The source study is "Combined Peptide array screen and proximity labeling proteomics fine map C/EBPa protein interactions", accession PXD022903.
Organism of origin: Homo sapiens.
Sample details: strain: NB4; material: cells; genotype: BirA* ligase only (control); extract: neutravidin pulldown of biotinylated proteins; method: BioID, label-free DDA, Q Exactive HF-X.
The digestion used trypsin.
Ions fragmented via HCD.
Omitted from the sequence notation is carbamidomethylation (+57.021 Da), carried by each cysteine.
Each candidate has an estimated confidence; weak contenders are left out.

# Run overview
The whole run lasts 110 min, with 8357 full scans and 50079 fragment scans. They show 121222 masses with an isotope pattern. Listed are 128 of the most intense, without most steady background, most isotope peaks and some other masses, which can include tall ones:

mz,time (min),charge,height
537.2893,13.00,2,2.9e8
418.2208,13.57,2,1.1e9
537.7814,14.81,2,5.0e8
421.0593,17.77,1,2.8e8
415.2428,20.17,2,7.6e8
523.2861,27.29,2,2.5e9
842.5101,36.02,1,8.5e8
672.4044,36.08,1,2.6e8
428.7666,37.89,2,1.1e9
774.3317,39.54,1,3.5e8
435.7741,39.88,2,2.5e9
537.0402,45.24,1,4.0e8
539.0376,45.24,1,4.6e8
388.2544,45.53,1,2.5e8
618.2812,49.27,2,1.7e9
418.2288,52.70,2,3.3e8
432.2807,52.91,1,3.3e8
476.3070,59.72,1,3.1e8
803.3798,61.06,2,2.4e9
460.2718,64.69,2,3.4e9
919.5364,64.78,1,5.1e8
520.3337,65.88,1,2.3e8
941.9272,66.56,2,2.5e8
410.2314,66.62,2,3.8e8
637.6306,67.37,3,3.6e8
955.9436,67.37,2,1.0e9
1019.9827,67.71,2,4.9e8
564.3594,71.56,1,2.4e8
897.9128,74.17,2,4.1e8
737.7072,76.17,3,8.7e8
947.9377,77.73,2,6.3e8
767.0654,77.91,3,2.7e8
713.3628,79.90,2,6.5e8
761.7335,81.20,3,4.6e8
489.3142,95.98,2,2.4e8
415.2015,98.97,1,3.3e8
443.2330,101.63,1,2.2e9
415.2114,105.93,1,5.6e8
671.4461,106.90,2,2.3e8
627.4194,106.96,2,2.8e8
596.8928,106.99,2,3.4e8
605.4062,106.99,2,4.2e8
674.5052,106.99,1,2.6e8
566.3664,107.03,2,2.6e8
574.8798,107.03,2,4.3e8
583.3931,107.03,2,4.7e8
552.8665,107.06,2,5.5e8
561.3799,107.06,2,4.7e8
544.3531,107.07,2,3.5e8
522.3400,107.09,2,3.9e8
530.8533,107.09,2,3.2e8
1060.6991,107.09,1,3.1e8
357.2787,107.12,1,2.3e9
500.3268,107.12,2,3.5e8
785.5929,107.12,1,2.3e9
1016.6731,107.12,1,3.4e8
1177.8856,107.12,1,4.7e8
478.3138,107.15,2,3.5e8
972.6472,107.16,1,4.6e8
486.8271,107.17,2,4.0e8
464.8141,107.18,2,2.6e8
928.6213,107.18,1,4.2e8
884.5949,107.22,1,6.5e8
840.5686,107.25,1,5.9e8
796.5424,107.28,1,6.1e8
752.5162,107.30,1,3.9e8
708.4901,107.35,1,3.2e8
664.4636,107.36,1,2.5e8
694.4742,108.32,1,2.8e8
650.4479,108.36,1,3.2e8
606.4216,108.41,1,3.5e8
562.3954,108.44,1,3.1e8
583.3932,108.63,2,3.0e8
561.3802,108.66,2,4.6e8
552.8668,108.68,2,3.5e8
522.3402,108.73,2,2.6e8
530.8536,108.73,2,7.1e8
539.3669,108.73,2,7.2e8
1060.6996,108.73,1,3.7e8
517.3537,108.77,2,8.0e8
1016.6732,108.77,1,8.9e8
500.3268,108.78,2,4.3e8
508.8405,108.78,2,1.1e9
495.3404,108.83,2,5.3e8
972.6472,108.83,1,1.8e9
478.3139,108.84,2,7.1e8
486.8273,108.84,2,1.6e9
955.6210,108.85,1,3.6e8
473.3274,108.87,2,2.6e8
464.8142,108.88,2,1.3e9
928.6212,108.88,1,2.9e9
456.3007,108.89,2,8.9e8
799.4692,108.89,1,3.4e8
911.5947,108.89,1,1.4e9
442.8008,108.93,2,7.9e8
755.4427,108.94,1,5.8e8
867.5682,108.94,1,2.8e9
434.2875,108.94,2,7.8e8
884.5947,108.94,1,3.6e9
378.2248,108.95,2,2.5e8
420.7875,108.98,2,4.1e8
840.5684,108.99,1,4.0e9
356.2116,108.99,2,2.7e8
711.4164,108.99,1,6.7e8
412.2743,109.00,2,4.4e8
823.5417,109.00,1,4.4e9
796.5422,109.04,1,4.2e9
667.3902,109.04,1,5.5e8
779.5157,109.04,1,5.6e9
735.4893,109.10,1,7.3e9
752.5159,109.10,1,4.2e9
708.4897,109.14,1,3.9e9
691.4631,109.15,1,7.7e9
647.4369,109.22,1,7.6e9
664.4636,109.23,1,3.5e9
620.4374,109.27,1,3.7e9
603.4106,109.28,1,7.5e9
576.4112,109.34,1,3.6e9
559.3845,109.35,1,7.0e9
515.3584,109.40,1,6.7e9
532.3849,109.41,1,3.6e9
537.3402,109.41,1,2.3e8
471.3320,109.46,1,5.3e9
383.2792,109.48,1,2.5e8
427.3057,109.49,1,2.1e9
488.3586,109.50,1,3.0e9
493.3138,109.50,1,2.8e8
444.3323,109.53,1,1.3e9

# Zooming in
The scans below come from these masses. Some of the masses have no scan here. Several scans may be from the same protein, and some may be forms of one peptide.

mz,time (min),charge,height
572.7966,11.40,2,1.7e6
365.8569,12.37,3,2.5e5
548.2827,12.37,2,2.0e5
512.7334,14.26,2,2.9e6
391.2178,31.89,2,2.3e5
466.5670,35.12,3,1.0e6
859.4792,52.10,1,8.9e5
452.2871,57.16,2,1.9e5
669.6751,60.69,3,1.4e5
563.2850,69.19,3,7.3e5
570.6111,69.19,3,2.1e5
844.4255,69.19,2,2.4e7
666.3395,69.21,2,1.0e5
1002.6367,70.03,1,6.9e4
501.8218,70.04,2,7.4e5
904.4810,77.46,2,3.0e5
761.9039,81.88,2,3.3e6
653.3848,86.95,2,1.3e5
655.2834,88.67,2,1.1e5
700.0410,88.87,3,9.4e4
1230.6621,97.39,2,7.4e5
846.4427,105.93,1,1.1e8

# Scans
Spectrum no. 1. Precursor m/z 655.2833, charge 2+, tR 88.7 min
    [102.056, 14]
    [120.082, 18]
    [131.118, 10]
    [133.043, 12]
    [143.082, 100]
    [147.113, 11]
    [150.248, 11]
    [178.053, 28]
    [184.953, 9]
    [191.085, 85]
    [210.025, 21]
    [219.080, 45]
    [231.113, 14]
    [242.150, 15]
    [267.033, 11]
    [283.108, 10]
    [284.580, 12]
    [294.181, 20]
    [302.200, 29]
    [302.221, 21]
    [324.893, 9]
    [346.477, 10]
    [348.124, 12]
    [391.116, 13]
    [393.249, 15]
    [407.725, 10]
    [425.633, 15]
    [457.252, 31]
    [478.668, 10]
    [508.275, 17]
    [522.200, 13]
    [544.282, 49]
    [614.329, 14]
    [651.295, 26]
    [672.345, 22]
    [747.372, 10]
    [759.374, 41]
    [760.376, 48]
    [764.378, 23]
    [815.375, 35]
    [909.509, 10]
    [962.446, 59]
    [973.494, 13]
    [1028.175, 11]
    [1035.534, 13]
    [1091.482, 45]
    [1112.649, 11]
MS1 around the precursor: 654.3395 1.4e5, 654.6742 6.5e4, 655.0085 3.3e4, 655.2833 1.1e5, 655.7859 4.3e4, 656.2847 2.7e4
Matched peaks: 147.113 = y1 +K, 294.181 = y2 +F, 393.249 = y3 +V, 508.275 = y4 +D, 815.375 = y6 +CF, 962.446 = y7 +F, 1091.482 = y8 +E, 219.080 = b2 +SM, 348.124 = b3 +E, 191.085 = a2, 522.200 = int CFDV, 102.056 = immonium E, 120.082 = immonium F, 133.043 = immonium C(cam)
Proposed sequence: SMEFCFDVFK (firm)

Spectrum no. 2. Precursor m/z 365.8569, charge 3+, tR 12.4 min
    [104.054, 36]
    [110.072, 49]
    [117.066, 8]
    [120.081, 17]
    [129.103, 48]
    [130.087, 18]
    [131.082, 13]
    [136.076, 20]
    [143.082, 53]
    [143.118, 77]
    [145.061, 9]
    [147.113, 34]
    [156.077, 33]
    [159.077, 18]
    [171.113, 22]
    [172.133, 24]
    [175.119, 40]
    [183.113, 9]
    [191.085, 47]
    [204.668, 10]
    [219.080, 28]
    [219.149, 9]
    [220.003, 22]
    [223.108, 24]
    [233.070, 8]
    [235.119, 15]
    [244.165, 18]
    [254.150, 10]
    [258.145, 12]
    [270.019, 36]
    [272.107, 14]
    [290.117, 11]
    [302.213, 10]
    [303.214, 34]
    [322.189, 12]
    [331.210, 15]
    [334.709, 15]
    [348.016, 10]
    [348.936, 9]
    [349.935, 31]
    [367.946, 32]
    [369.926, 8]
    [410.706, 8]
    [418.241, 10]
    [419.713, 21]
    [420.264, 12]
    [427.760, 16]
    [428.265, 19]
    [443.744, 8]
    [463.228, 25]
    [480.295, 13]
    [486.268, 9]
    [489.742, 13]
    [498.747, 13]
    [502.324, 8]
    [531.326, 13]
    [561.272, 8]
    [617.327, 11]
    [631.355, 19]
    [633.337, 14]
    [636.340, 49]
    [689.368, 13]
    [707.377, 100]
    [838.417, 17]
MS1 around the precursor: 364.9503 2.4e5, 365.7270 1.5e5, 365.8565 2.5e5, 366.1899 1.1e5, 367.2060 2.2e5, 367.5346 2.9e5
Matched peaks: 147.113 = y1 +K, 420.264 = y3 +K[+14.0157]M, 636.340 = y5 +SE, 707.377 = y6 +A, 838.417 = y7 +M, 419.713 = y7++, 463.228 = y8++ +S, 498.747 = y9++ +A, 171.113 = b2 +VA, 258.145 = b3 +S, 129.103 = y1-H2O, 130.087 = y1-NH3, 689.368 = y6-H2O, 410.706 = y7-H2O++, 489.742 = y9-H2O++, 143.118 = a2, 272.107 = int ASM-H2O, 290.117 = int ASM, 104.054 = immonium M
Proposed sequence: VASMASEK[+14.0157]MK (good)

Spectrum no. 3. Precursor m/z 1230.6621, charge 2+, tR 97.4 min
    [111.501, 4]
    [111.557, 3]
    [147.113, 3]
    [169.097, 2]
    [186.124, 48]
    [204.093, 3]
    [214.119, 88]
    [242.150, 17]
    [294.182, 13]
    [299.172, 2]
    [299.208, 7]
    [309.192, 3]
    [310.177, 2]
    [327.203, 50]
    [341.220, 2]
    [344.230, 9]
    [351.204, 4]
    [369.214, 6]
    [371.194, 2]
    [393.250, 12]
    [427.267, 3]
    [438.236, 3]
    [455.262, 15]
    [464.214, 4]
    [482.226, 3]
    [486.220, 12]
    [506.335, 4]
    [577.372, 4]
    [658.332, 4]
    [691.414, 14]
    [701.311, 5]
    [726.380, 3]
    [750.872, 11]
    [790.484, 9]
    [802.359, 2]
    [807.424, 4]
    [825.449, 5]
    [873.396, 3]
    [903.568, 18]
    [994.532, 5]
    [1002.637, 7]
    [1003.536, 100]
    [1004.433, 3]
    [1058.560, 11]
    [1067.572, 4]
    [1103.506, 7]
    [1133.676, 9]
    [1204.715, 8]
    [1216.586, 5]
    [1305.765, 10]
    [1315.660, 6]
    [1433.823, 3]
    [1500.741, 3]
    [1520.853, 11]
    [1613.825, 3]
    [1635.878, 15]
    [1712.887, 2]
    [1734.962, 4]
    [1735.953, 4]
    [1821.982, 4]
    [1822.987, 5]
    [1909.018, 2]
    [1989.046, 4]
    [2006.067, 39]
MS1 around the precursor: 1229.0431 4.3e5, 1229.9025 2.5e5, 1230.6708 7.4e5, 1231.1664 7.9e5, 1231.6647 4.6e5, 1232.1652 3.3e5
Matched peaks: 147.113 = y1 +K, 294.182 = y2 +F, 393.250 = y3 +V, 506.335 = y4 +I, 577.372 = y5 +A, 691.414 = y6 +N, 790.484 = y7 +V, 903.568 = y8 +L, 1002.637 = y9 +V, 1133.676 = y10 +M, 1204.715 = y11 +A, 1305.765 = y12 +T, 1433.823 = y13 +Q, 1520.853 = y14 +S, 1635.878 = y15 +D, 1734.962 = y16 +V, 1821.982 = y17 +S, 1909.018 = y18 +S, 2006.067 = y19 +P, 1003.536 = y19++, 1067.572 = y20++ +Q, 214.119 = b2 +NV, 327.203 = b3 +L, 455.262 = b4 +Q, 726.380 = b7 +PSS, 825.449 = b8 +V, 1989.046 = y19-NH3, 994.532 = y19-H2O++, 1058.560 = y20-H2O++, 309.192 = b3-H2O, 310.177 = b3-NH3, 438.236 = b4-NH3, 186.124 = a2, 299.208 = a3, 427.267 = a4, 242.150 = int LQ, 299.172 = int NAI, 341.220 = int VLQ, 371.194 = int PSSV, 486.220 = int PSSVD, 1735.953 = y16 13C, 1822.987 = y17 13C
Proposed sequence: NVLQPSSVDSQTAMVLVNAIVFK (firm)

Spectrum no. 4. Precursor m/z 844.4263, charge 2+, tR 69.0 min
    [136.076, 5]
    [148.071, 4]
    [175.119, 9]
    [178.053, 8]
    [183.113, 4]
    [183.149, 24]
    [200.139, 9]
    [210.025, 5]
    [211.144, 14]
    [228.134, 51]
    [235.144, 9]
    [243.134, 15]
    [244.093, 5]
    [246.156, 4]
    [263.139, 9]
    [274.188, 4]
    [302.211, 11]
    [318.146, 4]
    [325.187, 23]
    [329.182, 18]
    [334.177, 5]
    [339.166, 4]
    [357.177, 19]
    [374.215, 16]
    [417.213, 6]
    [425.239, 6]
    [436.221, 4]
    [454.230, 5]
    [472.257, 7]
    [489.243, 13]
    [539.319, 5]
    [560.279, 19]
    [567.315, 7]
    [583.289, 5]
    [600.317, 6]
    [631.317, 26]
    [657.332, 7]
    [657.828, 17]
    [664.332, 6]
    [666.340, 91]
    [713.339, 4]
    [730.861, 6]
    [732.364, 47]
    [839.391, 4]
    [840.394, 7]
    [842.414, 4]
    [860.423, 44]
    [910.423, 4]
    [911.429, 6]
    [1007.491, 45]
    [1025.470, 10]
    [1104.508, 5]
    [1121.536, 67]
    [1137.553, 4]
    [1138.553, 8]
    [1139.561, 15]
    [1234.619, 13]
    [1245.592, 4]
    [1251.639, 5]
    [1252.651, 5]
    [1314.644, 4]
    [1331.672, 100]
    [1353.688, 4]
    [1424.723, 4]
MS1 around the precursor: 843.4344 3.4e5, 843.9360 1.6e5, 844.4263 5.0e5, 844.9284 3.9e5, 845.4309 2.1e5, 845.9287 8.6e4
Matched peaks: 175.119 = y1 +R, 246.156 = y2 +A, 374.215 = y3 +Q, 489.243 = y4 +D, 560.279 = y5 +A, 631.317 = y6 +A, 732.364 = y7 +T, 860.423 = y8 +Q, 1007.491 = y9 +F, 1121.536 = y10 +N, 1234.619 = y11 +I, 1331.672 = y12 +P, 666.340 = y12++, 730.861 = y13++ +E, 228.134 = b3 +GGL, 357.177 = b4 +E, 454.230 = b5 +P, 567.315 = b6 +I, 1314.644 = b13, 842.414 = y8-H2O, 1104.508 = y10-NH3, 657.332 = y12-H2O++, 657.828 = y12-NH3++, 339.166 = b4-H2O, 436.221 = b5-H2O, 664.332 = b7-NH3, 200.139 = a3, 329.182 = a4, 539.319 = a6, 183.149 = int PI-CO, 211.144 = int PI, 243.134 = int LE, 244.093 = int DQ, 325.187 = int PIN, 472.257 = int PINF, 600.317 = int PINFQ
Proposed sequence: GGLEPINFQTAADQAR (firm)
Likely also present: VYATILNAGTNTDGFK (2+, m/z 842.93): 263.139 = b2, 334.177 = b3, 839.391 = y8, 910.423 = y9, 1137.553 = y11

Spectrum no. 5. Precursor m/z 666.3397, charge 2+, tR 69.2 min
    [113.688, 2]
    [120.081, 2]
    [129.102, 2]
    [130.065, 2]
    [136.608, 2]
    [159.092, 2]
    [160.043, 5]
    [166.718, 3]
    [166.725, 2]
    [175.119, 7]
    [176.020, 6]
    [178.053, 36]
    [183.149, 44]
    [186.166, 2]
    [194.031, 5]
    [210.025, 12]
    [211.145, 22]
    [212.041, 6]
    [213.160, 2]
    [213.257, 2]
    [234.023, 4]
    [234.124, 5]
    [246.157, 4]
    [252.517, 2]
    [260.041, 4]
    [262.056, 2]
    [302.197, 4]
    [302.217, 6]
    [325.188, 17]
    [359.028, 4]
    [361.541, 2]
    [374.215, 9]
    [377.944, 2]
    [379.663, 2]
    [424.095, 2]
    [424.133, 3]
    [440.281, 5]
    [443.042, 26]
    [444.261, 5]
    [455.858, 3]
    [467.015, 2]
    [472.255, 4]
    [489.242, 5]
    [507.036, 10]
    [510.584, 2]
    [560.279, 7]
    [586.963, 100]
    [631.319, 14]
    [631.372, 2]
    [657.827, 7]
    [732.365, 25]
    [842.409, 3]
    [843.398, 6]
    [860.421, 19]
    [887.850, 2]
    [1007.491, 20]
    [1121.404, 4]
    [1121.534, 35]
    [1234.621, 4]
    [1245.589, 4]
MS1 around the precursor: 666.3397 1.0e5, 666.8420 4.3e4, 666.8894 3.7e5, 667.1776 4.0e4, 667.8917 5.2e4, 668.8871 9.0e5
Compared with scan 4, the neutral mass is about 356.17 Da lighter. The two peak together, so the shorter may have broken off the longer in the ion source. The peaks in common include scan 4's y4, y5, y6, y7, y8, y9, y10 and y11. Moved by the same mass: scan 4's b6 to 211.145 (b2 here).
Matched peaks: 175.119 = y1 +R, 246.157 = y2 +A, 374.215 = y3 +Q, 489.242 = y4 +D, 560.279 = y5 +A, 631.319 = y6 +A, 732.365 = y7 +T, 860.421 = y8 +Q, 1007.491 = y9 +F, 1121.534 = y10 +N, 1234.621 = y11 +I, 211.145 = b2 +PI, 325.188 = b3 +N, 472.255 = b4 +F, 842.409 = y8-H2O, 843.398 = y8-NH3, 183.149 = a2, 444.261 = a4, 657.827 = precursor-NH3++, 120.081 = immonium F
Proposed sequence: PINFQTAADQAR (firm)

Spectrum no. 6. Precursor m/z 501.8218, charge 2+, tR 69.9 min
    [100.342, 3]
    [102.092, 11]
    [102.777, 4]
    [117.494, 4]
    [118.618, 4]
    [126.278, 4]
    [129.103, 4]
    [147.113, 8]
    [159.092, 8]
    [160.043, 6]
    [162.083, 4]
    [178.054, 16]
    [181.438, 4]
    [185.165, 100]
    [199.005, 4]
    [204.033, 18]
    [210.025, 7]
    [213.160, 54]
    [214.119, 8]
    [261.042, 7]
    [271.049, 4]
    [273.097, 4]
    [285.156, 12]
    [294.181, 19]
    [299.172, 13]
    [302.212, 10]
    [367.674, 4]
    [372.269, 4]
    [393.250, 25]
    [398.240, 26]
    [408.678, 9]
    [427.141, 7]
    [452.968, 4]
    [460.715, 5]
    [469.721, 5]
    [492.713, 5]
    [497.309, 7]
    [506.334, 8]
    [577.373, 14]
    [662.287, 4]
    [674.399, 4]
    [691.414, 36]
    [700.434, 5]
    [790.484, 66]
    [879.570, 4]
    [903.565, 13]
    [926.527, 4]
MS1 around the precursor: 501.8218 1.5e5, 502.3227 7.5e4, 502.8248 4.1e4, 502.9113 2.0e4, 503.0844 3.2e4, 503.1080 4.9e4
Compared with scan 3, this peptide measures about 1457.68 Da lighter. Recurring here: scan 3's y1, y2, y3, y4, y5, y6, y7 and y8.
Matched peaks: 147.113 = y1 +K, 294.181 = y2 +F, 393.250 = y3 +V, 506.334 = y4 +I, 577.373 = y5 +A, 691.414 = y6 +N, 790.484 = y7 +V, 903.565 = y8 +L, 213.160 = b2 +VL, 497.309 = b5 +VNA, 129.103 = y1-H2O, 185.165 = a2, 214.119 = int VN, 285.156 = int VNA, 299.172 = int NAI, 398.240 = int LVNA
Proposed sequence: VLVNAIVFK (firm)

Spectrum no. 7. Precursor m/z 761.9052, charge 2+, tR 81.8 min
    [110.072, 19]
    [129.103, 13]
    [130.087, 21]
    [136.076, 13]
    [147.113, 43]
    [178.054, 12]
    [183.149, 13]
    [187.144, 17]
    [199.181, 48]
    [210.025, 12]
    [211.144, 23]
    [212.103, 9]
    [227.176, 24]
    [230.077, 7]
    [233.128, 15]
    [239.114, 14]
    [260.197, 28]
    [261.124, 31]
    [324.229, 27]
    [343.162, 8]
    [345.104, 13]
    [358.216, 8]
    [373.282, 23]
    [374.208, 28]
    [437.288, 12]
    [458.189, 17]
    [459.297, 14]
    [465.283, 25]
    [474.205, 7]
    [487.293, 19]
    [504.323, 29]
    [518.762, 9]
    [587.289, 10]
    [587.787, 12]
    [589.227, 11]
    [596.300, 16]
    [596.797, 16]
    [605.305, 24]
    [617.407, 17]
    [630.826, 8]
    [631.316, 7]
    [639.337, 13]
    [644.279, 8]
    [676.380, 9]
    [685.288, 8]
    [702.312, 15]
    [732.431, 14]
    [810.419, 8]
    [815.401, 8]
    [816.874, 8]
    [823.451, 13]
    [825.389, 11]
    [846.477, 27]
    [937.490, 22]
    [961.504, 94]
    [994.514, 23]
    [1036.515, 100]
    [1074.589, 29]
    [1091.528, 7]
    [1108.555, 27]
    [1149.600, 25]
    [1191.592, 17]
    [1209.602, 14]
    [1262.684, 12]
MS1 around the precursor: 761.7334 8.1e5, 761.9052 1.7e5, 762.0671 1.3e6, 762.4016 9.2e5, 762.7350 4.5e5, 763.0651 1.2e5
Matched peaks: 147.113 = y1 +K, 810.419 = y6, 1036.515 = y8 +PE, 518.762 = y8++, 1149.600 = y9 +L, 1262.684 = y10 +I, 261.124 = b2 +YP, 374.208 = b3 +I, 487.293 = b4 +L, 129.103 = y1-H2O, 130.087 = y1-NH3, 233.128 = a2, 459.297 = a4, 324.229 = int PIL, 136.076 = immonium Y
Proposed sequence: YPILPEYLQCVK (good)
Likely also present: IITHPNFNGNTLDNDIMLIK (3+, m/z 761.73): 227.176 = b2, 260.197 = y2, 373.282 = y3, 465.283 = b4, 504.323 = y4, 617.407 = y5, 676.380 = b6, 732.431 = y6, 823.451 = b7, 846.477 = y7, 937.490 = b8, 961.504 = y8, 994.514 = b9, 1074.589 = y9, 1108.555 = b10, 1209.602 = b11

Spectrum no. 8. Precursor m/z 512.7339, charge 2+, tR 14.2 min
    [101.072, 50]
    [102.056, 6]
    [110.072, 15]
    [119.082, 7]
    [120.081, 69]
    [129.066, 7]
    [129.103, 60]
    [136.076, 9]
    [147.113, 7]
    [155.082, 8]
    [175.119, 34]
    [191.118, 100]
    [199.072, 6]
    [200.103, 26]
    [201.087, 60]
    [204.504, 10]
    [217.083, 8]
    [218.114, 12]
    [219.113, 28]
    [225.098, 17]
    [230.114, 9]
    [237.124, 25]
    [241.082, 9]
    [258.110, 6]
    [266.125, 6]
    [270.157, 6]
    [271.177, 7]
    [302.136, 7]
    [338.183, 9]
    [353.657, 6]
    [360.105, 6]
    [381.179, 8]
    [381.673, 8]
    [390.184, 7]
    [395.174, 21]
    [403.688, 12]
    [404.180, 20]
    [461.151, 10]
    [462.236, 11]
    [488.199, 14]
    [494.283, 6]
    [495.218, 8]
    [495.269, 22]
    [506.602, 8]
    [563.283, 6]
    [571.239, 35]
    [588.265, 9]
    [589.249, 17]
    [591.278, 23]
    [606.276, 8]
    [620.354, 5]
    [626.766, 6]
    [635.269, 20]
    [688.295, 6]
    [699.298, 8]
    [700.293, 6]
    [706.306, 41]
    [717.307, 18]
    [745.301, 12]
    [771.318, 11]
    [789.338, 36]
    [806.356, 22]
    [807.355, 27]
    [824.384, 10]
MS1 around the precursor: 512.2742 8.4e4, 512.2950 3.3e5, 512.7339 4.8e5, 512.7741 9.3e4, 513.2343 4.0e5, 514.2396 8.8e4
Matched peaks: 218.114 = y2 +QA, 806.356 = y7, 219.113 = b2 +AF, 462.236 = b4 +KD, 591.278 = b5 +E, 706.306 = b6 +D, 353.657 = b6++, 807.355 = b7 +T, 404.180 = b7++, 200.103 = y2-H2O, 201.087 = y2-NH3, 302.136 = y3-NH3, 688.295 = b6-H2O, 789.338 = b7-H2O, 395.174 = b7-H2O++, 191.118 = a2, 563.283 = a5, 199.072 = int DT-H2O, 217.083 = int DT, 230.114 = int TQ, 360.105 = int DED, 461.151 = int DEDT, 488.199 = int KDED, 101.072 = immonium Q, 102.056 = immonium E, 120.081 = immonium F
Proposed sequence: AFKDEDTQA (firm)

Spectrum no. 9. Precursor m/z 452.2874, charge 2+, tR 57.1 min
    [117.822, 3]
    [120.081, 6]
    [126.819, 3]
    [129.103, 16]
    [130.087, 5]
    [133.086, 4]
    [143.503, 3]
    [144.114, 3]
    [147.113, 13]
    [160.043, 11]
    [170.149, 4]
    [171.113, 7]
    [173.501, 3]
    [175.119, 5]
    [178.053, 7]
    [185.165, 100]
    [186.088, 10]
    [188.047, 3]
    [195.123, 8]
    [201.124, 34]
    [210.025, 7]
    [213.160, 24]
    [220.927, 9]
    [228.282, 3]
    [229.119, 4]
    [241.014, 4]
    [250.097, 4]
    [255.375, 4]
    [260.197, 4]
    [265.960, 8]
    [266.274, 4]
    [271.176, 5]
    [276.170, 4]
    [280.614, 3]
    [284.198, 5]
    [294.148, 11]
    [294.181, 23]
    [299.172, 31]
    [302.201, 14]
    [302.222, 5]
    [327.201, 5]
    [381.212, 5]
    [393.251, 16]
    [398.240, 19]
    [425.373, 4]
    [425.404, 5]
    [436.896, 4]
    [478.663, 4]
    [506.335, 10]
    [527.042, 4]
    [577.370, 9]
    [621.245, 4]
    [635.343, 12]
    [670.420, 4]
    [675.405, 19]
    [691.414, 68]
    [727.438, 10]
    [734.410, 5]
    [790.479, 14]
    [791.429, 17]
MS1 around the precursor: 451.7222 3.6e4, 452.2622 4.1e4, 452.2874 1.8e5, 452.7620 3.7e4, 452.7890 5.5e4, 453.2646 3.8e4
Against scan 6, this peptide measures about 99.07 Da lighter. Recurring here: that scan's y1, y2, y3, y4, y5, y6 and y7. Moved by the same mass: scan 6's b5 to 398.240 (b4 here).
Matched peaks: 147.113 = y1 +K, 294.181 = y2 +F, 393.251 = y3 +V, 506.335 = y4 +I, 577.370 = y5 +A, 691.414 = y6 +N, 790.479 = y7 +V, 213.160 = b2 +LV, 327.201 = b3 +N, 398.240 = b4 +A, 129.103 = y1-H2O, 130.087 = y1-NH3, 276.170 = y2-H2O, 381.212 = b4-NH3, 185.165 = a2, 186.088 = int NA, 284.198 = int AIV, 299.172 = int NAI, 120.081 = immonium F
Proposed sequence: LVNAIVFK (firm)

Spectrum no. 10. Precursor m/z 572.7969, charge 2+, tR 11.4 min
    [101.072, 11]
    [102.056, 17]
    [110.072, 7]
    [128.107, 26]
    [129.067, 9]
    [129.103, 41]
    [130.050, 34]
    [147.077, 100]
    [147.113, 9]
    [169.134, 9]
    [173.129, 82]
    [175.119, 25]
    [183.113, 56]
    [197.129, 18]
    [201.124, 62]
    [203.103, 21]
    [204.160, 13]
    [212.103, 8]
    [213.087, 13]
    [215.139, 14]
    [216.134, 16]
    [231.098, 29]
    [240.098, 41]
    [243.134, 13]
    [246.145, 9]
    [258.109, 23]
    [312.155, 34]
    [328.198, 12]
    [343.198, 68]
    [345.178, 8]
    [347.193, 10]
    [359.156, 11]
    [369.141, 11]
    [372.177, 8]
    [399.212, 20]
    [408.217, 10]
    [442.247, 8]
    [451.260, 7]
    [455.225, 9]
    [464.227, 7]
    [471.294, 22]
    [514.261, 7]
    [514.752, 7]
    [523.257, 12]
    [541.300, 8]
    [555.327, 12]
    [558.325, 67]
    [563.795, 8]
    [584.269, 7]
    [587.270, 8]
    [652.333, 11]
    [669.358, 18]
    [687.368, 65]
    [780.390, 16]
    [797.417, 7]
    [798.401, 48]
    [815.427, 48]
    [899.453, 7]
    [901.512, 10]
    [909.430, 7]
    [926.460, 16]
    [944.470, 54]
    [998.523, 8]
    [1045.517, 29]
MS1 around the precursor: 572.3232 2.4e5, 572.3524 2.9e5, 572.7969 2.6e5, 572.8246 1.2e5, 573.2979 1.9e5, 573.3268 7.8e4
Matched peaks: 147.077 = y1 +Q, 246.145 = y2 +V, 343.198 = y3 +P, 471.294 = y4 +K, 558.325 = y5 +S, 687.368 = y6 +E, 815.427 = y7 +Q, 408.217 = y7++, 944.470 = y8 +E, 1045.517 = y9 +T, 523.257 = y9++, 201.124 = b2 +VT, 587.270 = b5 +EQE, 899.453 = b8 +SKP, 998.523 = b9 +V, 129.067 = y1-H2O, 130.050 = y1-NH3, 541.300 = y5-NH3, 669.358 = y6-H2O, 797.417 = y7-H2O, 798.401 = y7-NH3, 399.212 = y7-H2O++, 926.460 = y8-H2O, 464.227 = y8-NH3++, 514.261 = y9-H2O++, 514.752 = y9-NH3++, 183.113 = b2-H2O, 312.155 = b3-H2O, 173.129 = a2, 563.795 = precursor-H2O++, 169.134 = int PV-CO, 197.129 = int PV, 203.103 = int TE-CO, 213.087 = int TE-H2O, 216.134 = int SK, 231.098 = int TE, 240.098 = int EQ-H2O, 258.109 = int EQ, 345.178 = int ESK, 359.156 = int TEQ, 101.072 = immonium Q, 102.056 = immonium E
Proposed sequence: VTEQESKPVQ (firm)

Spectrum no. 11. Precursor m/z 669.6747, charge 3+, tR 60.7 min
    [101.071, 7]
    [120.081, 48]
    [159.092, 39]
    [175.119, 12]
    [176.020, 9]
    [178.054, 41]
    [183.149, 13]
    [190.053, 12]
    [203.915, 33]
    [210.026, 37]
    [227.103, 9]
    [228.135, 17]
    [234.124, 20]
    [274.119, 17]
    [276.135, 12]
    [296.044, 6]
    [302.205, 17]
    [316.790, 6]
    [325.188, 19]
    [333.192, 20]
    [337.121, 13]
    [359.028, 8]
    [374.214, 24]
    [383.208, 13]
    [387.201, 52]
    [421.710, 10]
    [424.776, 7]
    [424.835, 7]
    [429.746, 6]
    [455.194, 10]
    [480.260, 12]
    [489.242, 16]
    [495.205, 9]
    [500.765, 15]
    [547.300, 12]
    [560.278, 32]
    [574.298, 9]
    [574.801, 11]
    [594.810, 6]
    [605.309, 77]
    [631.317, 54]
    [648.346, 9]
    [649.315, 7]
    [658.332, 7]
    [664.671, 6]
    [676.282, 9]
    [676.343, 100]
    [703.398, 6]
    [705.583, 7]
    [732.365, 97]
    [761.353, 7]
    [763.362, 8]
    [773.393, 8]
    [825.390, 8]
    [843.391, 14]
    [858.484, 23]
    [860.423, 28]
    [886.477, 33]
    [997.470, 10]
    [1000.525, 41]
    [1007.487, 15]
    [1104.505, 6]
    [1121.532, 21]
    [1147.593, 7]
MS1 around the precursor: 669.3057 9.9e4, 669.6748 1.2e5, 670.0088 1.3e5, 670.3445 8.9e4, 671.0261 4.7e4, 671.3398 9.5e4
Relative to scan 4, this peptide measures about 319.16 Da heavier. Recurring here: scan 4's y3, y4, y5, y6, y7, y8, y9 and y10. Moved by the same mass: scan 4's b3 to 547.300 (b5 here), b4 to 676.343 (b6 here), b5 to 773.393 (b7 here), b6 to 886.477 (b8 here).
Matched peaks: 175.119 = y1 +R, 374.214 = y3 +QA, 489.242 = y4 +D, 560.278 = y5 +A, 631.317 = y6 +A, 732.365 = y7 +T, 860.423 = y8 +Q, 1007.487 = y9 +F, 1121.532 = y10 +N, 547.300 = b5, 676.343 = b6 +E, 773.393 = b7 +P, 387.201 = b7++, 886.477 = b8 +I, 1000.525 = b9 +N, 500.765 = b9++, 1147.593 = b10 +F, 574.298 = b10++, 843.391 = y8-NH3, 421.710 = y8-H2O++, 1104.505 = y10-NH3, 658.332 = b6-H2O, 648.346 = a6, 858.484 = a8, 227.103 = int EP, 228.135 = int IN, 276.135 = int FQ, 325.188 = int PIN, 101.071 = immonium Q, 120.081 = immonium F, 574.801 = b10++ 13C
Proposed sequence: YRGGLEPINFQTAADQAR (firm)

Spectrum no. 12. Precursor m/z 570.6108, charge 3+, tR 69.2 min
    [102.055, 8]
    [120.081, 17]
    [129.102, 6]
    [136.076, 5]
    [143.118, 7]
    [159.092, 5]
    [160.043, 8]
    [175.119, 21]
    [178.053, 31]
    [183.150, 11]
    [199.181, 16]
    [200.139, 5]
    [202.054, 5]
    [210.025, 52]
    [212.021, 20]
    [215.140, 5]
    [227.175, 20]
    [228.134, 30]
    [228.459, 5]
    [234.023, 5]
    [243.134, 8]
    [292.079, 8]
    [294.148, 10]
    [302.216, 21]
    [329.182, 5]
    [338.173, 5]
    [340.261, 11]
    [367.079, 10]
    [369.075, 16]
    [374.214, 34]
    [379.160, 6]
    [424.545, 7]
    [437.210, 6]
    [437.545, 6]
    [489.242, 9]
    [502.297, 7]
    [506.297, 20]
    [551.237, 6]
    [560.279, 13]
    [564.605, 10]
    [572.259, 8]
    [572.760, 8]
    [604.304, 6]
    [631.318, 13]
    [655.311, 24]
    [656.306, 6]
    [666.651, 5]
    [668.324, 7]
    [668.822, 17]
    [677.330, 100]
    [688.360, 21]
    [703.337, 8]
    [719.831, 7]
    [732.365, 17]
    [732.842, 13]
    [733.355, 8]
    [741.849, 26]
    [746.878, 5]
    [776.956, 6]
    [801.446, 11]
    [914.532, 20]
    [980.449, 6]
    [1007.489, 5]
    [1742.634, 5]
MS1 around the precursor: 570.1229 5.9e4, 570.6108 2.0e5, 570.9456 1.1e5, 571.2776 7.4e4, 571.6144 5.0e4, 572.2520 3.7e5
Relative to scan 4, the neutral mass is about 21.97 Da heavier. The peaks in common include that scan's b3, y1, y3, y4, y5, y6, y7 and y9. Moved by the same mass, divided by the ion's charge: that scan's b4 to 379.160, y13++ to 741.849.
Matched peaks: 175.119 = y1 +R, 374.214 = y3 +QA, 489.242 = y4 +D, 560.279 = y5 +A, 631.318 = y6 +A, 732.365 = y7 +T, 1007.489 = y9 +FQ, 741.849 = y13++, 228.134 = b3 +GGL, 379.160 = b4 +E[+21.9819], 703.337 = b7 +PIN, 732.842 = y13-H2O++, 200.139 = a3, 564.605 = precursor-H2O+++, 120.081 = immonium F
Proposed sequence: GGLEPINFQTAADQAR + a sodium ion in place of a proton (+21.982 Da) (site open) (good)

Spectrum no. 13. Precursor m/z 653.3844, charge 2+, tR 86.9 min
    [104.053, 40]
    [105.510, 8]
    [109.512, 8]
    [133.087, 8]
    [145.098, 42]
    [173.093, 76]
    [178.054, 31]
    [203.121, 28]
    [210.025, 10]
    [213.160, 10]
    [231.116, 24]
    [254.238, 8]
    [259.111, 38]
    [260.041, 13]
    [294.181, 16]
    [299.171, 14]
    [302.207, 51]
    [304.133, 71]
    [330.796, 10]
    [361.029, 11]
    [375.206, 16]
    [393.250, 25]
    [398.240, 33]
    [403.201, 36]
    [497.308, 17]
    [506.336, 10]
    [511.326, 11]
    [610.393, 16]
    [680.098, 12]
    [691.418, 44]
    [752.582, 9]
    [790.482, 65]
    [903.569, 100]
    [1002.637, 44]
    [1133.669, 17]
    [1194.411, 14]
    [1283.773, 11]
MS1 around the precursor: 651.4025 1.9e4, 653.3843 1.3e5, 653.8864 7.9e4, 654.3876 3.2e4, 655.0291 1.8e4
Relative to scan 6, this peptide measures about 303.13 Da heavier. Recurring here: that scan's y2, y3, y4, y6, y7 and y8.
Matched peaks: 294.181 = y2 +FK, 393.250 = y3 +V, 506.336 = y4 +I, 691.418 = y6 +NA, 790.482 = y7 +V, 903.569 = y8 +L, 1002.637 = y9 +V, 1133.669 = y10 +M, 173.093 = b2 +TA, 304.133 = b3 +M, 403.201 = b4 +V, 145.098 = a2, 375.206 = a4, 203.121 = int MV-CO, 213.160 = int VL, 231.116 = int MV, 299.171 = int NAI, 398.240 = int LVNA, 104.053 = immonium M
Proposed sequence: TAMVLVNAIVFK (firm)

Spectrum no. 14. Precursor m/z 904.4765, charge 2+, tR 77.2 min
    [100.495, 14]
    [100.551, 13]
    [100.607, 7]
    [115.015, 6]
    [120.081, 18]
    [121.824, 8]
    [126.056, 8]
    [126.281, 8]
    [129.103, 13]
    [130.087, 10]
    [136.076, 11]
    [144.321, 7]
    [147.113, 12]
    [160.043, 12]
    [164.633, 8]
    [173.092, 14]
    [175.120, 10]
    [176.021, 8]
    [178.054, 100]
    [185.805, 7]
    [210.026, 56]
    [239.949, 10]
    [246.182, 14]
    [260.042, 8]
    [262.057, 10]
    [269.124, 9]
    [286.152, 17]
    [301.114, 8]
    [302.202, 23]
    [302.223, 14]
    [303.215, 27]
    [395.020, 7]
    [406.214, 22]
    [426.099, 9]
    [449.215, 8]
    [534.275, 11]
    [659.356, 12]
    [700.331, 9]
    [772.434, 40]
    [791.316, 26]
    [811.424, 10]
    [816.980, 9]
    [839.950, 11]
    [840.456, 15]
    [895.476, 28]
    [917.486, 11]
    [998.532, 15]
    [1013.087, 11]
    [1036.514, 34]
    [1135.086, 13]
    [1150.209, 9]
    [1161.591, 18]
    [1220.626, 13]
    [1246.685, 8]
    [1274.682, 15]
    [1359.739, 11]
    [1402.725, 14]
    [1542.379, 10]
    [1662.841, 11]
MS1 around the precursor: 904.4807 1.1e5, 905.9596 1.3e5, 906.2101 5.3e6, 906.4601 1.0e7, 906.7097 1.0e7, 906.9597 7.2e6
Relative to scan 7, this peptide measures about 285.14 Da heavier. Recurring here: that scan's y1 and y8. Shifted by that mass: that scan's b3 to 659.356 (b5 here), b4 to 772.434 (b6 here).
Matched peaks: 147.113 = y1 +K, 246.182 = y2 +V, 406.214 = y3 +C, 534.275 = y4 +Q, 1036.514 = y8, 1359.739 = y11 +PIL, 839.950 = y13++ +RY, 286.152 = b2 +ER, 449.215 = b3 +Y, 659.356 = b5 +PI, 772.434 = b6 +L, 998.532 = b8 +PE, 1161.591 = b9 +Y, 1274.682 = b10 +L, 129.103 = y1-H2O, 130.087 = y1-NH3, 269.124 = b2-NH3, 1246.685 = a10, 895.476 = precursor-H2O++, 136.076 = immonium Y, 840.456 = y13++ 13C
Proposed sequence: ERYPILPEYLQCVK (firm)

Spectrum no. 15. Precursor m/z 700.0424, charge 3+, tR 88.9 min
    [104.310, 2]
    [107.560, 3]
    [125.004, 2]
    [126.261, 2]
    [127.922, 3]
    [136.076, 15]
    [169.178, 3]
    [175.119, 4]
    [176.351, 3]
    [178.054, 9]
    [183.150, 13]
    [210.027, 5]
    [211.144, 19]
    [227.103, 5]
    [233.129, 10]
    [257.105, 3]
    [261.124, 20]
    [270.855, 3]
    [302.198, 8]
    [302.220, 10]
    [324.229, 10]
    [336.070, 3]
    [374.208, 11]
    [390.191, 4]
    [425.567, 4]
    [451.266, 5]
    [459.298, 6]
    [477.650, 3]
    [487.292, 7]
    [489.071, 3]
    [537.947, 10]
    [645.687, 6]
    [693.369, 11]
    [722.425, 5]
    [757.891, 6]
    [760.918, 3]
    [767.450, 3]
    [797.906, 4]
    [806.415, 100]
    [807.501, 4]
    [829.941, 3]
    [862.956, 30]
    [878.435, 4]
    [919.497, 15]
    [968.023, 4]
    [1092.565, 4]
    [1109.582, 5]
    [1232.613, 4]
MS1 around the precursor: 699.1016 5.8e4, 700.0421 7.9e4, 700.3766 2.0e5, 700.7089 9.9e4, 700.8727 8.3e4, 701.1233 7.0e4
Compared with scan 7, this peptide measures about 575.31 Da heavier. The peaks in common include that scan's b2, b3 and b4. Moved by the same mass, divided by the ion's charge: that scan's y1 to 722.425 (y5 here), y8++ to 806.415 (y12++ here).
Matched peaks: 175.119 = y1 +R, 451.266 = y3 +LY, 722.425 = y5 +K[+14.0157]E, 1109.582 = y8 +QCV, 693.369 = y10++ +YL, 757.891 = y11++ +E, 806.415 = y12++ +P, 862.956 = y13++ +L, 919.497 = y14++ +I, 968.023 = y15++ +P, 645.687 = y15+++, 261.124 = b2 +YP, 374.208 = b3 +I, 487.292 = b4 +L, 1092.565 = y8-NH3, 797.906 = y12-NH3++, 233.129 = a2, 459.298 = a4, 183.150 = int PI-CO, 211.144 = int PI, 227.103 = int PE, 324.229 = int PIL, 136.076 = immonium Y
Proposed sequence: YPILPEYLQCVK[+14.0157]ELYR (fair) or YPILPEYLQCVKE[+14.0157]LYR (speculative)

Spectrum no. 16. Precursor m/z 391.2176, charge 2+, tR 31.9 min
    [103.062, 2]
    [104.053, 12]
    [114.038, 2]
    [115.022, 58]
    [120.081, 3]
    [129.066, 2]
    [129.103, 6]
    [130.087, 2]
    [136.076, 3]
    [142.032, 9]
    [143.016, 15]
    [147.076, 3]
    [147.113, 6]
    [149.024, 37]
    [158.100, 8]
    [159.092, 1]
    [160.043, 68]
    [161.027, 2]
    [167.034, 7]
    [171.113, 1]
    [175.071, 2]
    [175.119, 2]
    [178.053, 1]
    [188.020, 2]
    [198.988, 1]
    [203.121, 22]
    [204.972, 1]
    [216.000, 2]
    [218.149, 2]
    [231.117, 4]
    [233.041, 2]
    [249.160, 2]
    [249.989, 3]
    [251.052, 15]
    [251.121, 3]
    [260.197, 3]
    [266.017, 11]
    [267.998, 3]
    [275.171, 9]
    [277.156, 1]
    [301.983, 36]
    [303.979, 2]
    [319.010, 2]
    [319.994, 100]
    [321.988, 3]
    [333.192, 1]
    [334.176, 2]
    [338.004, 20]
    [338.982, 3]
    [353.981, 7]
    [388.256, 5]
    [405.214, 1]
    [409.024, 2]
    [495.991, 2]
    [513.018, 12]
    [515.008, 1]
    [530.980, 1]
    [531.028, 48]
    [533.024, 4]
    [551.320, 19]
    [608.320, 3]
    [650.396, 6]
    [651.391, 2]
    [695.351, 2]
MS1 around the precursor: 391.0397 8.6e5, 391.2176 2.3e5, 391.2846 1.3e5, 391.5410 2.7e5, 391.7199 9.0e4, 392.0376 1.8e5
Matched peaks: 147.113 = y1 +K, 218.149 = y2 +A, 275.171 = y3 +G, 388.256 = y4 +L, 551.320 = y5 +Y, 231.117 = b2 +MV, 129.103 = y1-H2O, 130.087 = y1-NH3, 203.121 = a2, 104.053 = immonium M, 136.076 = immonium Y
Proposed sequence: MVYLGAK (good)

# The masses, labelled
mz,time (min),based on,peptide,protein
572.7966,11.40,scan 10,VTEQESKPVQ,"SERPINB14 of Gallus gallus, a contaminant"
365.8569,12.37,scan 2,VASMASEK[+14.0157]MK,"SERPINB14 of Gallus gallus, a contaminant"
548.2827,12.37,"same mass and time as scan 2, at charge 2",VASMASEK[+14.0157]MK,"SERPINB14 of Gallus gallus, a contaminant"
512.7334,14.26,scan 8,AFKDEDTQA,"SERPINB14 of Gallus gallus, a contaminant"
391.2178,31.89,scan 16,MVYLGAK,"SERPINB14 of Gallus gallus, a contaminant"
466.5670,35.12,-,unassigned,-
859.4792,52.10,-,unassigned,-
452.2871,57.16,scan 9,LVNAIVFK,"SERPINB14 of Gallus gallus, a contaminant"
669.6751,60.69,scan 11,YRGGLEPINFQTAADQAR,"SERPINB14 of Gallus gallus, a contaminant"
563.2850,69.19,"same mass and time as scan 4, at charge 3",GGLEPINFQTAADQAR,"SERPINB14 of Gallus gallus, a contaminant"
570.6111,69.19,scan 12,GGLEPINFQTAADQAR with a sodium ion in place of a proton (+21.982 Da); the site is not settled,"SERPINB14 of Gallus gallus, a contaminant"
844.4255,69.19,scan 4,GGLEPINFQTAADQAR,"SERPINB14 of Gallus gallus, a contaminant"
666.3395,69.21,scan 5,PINFQTAADQAR,"SERPINB14 of Gallus gallus, a contaminant"
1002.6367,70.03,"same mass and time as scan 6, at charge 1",VLVNAIVFK,"SERPINB14 of Gallus gallus, a contaminant"
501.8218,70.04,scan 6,VLVNAIVFK,"SERPINB14 of Gallus gallus, a contaminant"
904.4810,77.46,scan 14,ERYPILPEYLQCVK,"SERPINB14 of Gallus gallus, a contaminant"
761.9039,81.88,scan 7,YPILPEYLQCVK,"SERPINB14 of Gallus gallus, a contaminant"
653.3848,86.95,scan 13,TAMVLVNAIVFK,"SERPINB14 of Gallus gallus, a contaminant"
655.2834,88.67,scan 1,SMEFCFDVFK,"SERPINB14 of Gallus gallus, a contaminant"
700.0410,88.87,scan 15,YPILPEYLQCVK[+14.0157]ELYR (site uncertain),"SERPINB14 of Gallus gallus, a contaminant"
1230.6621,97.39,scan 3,NVLQPSSVDSQTAMVLVNAIVFK,"SERPINB14 of Gallus gallus, a contaminant"
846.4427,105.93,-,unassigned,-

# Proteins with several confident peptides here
- Scans 1, 2, 3, 4, 5, 6, 7, 8, 9, 10, 11, 12, 13, 14, 15 and 16: 15 peptides of Ovalbumin (SERPINB14, P01012, Gallus gallus), a common contaminant. These scans cover residues 8-17, 41-47, 110-143, 160-182, 188-196, 201-210 and 220-229 of its 386 residues.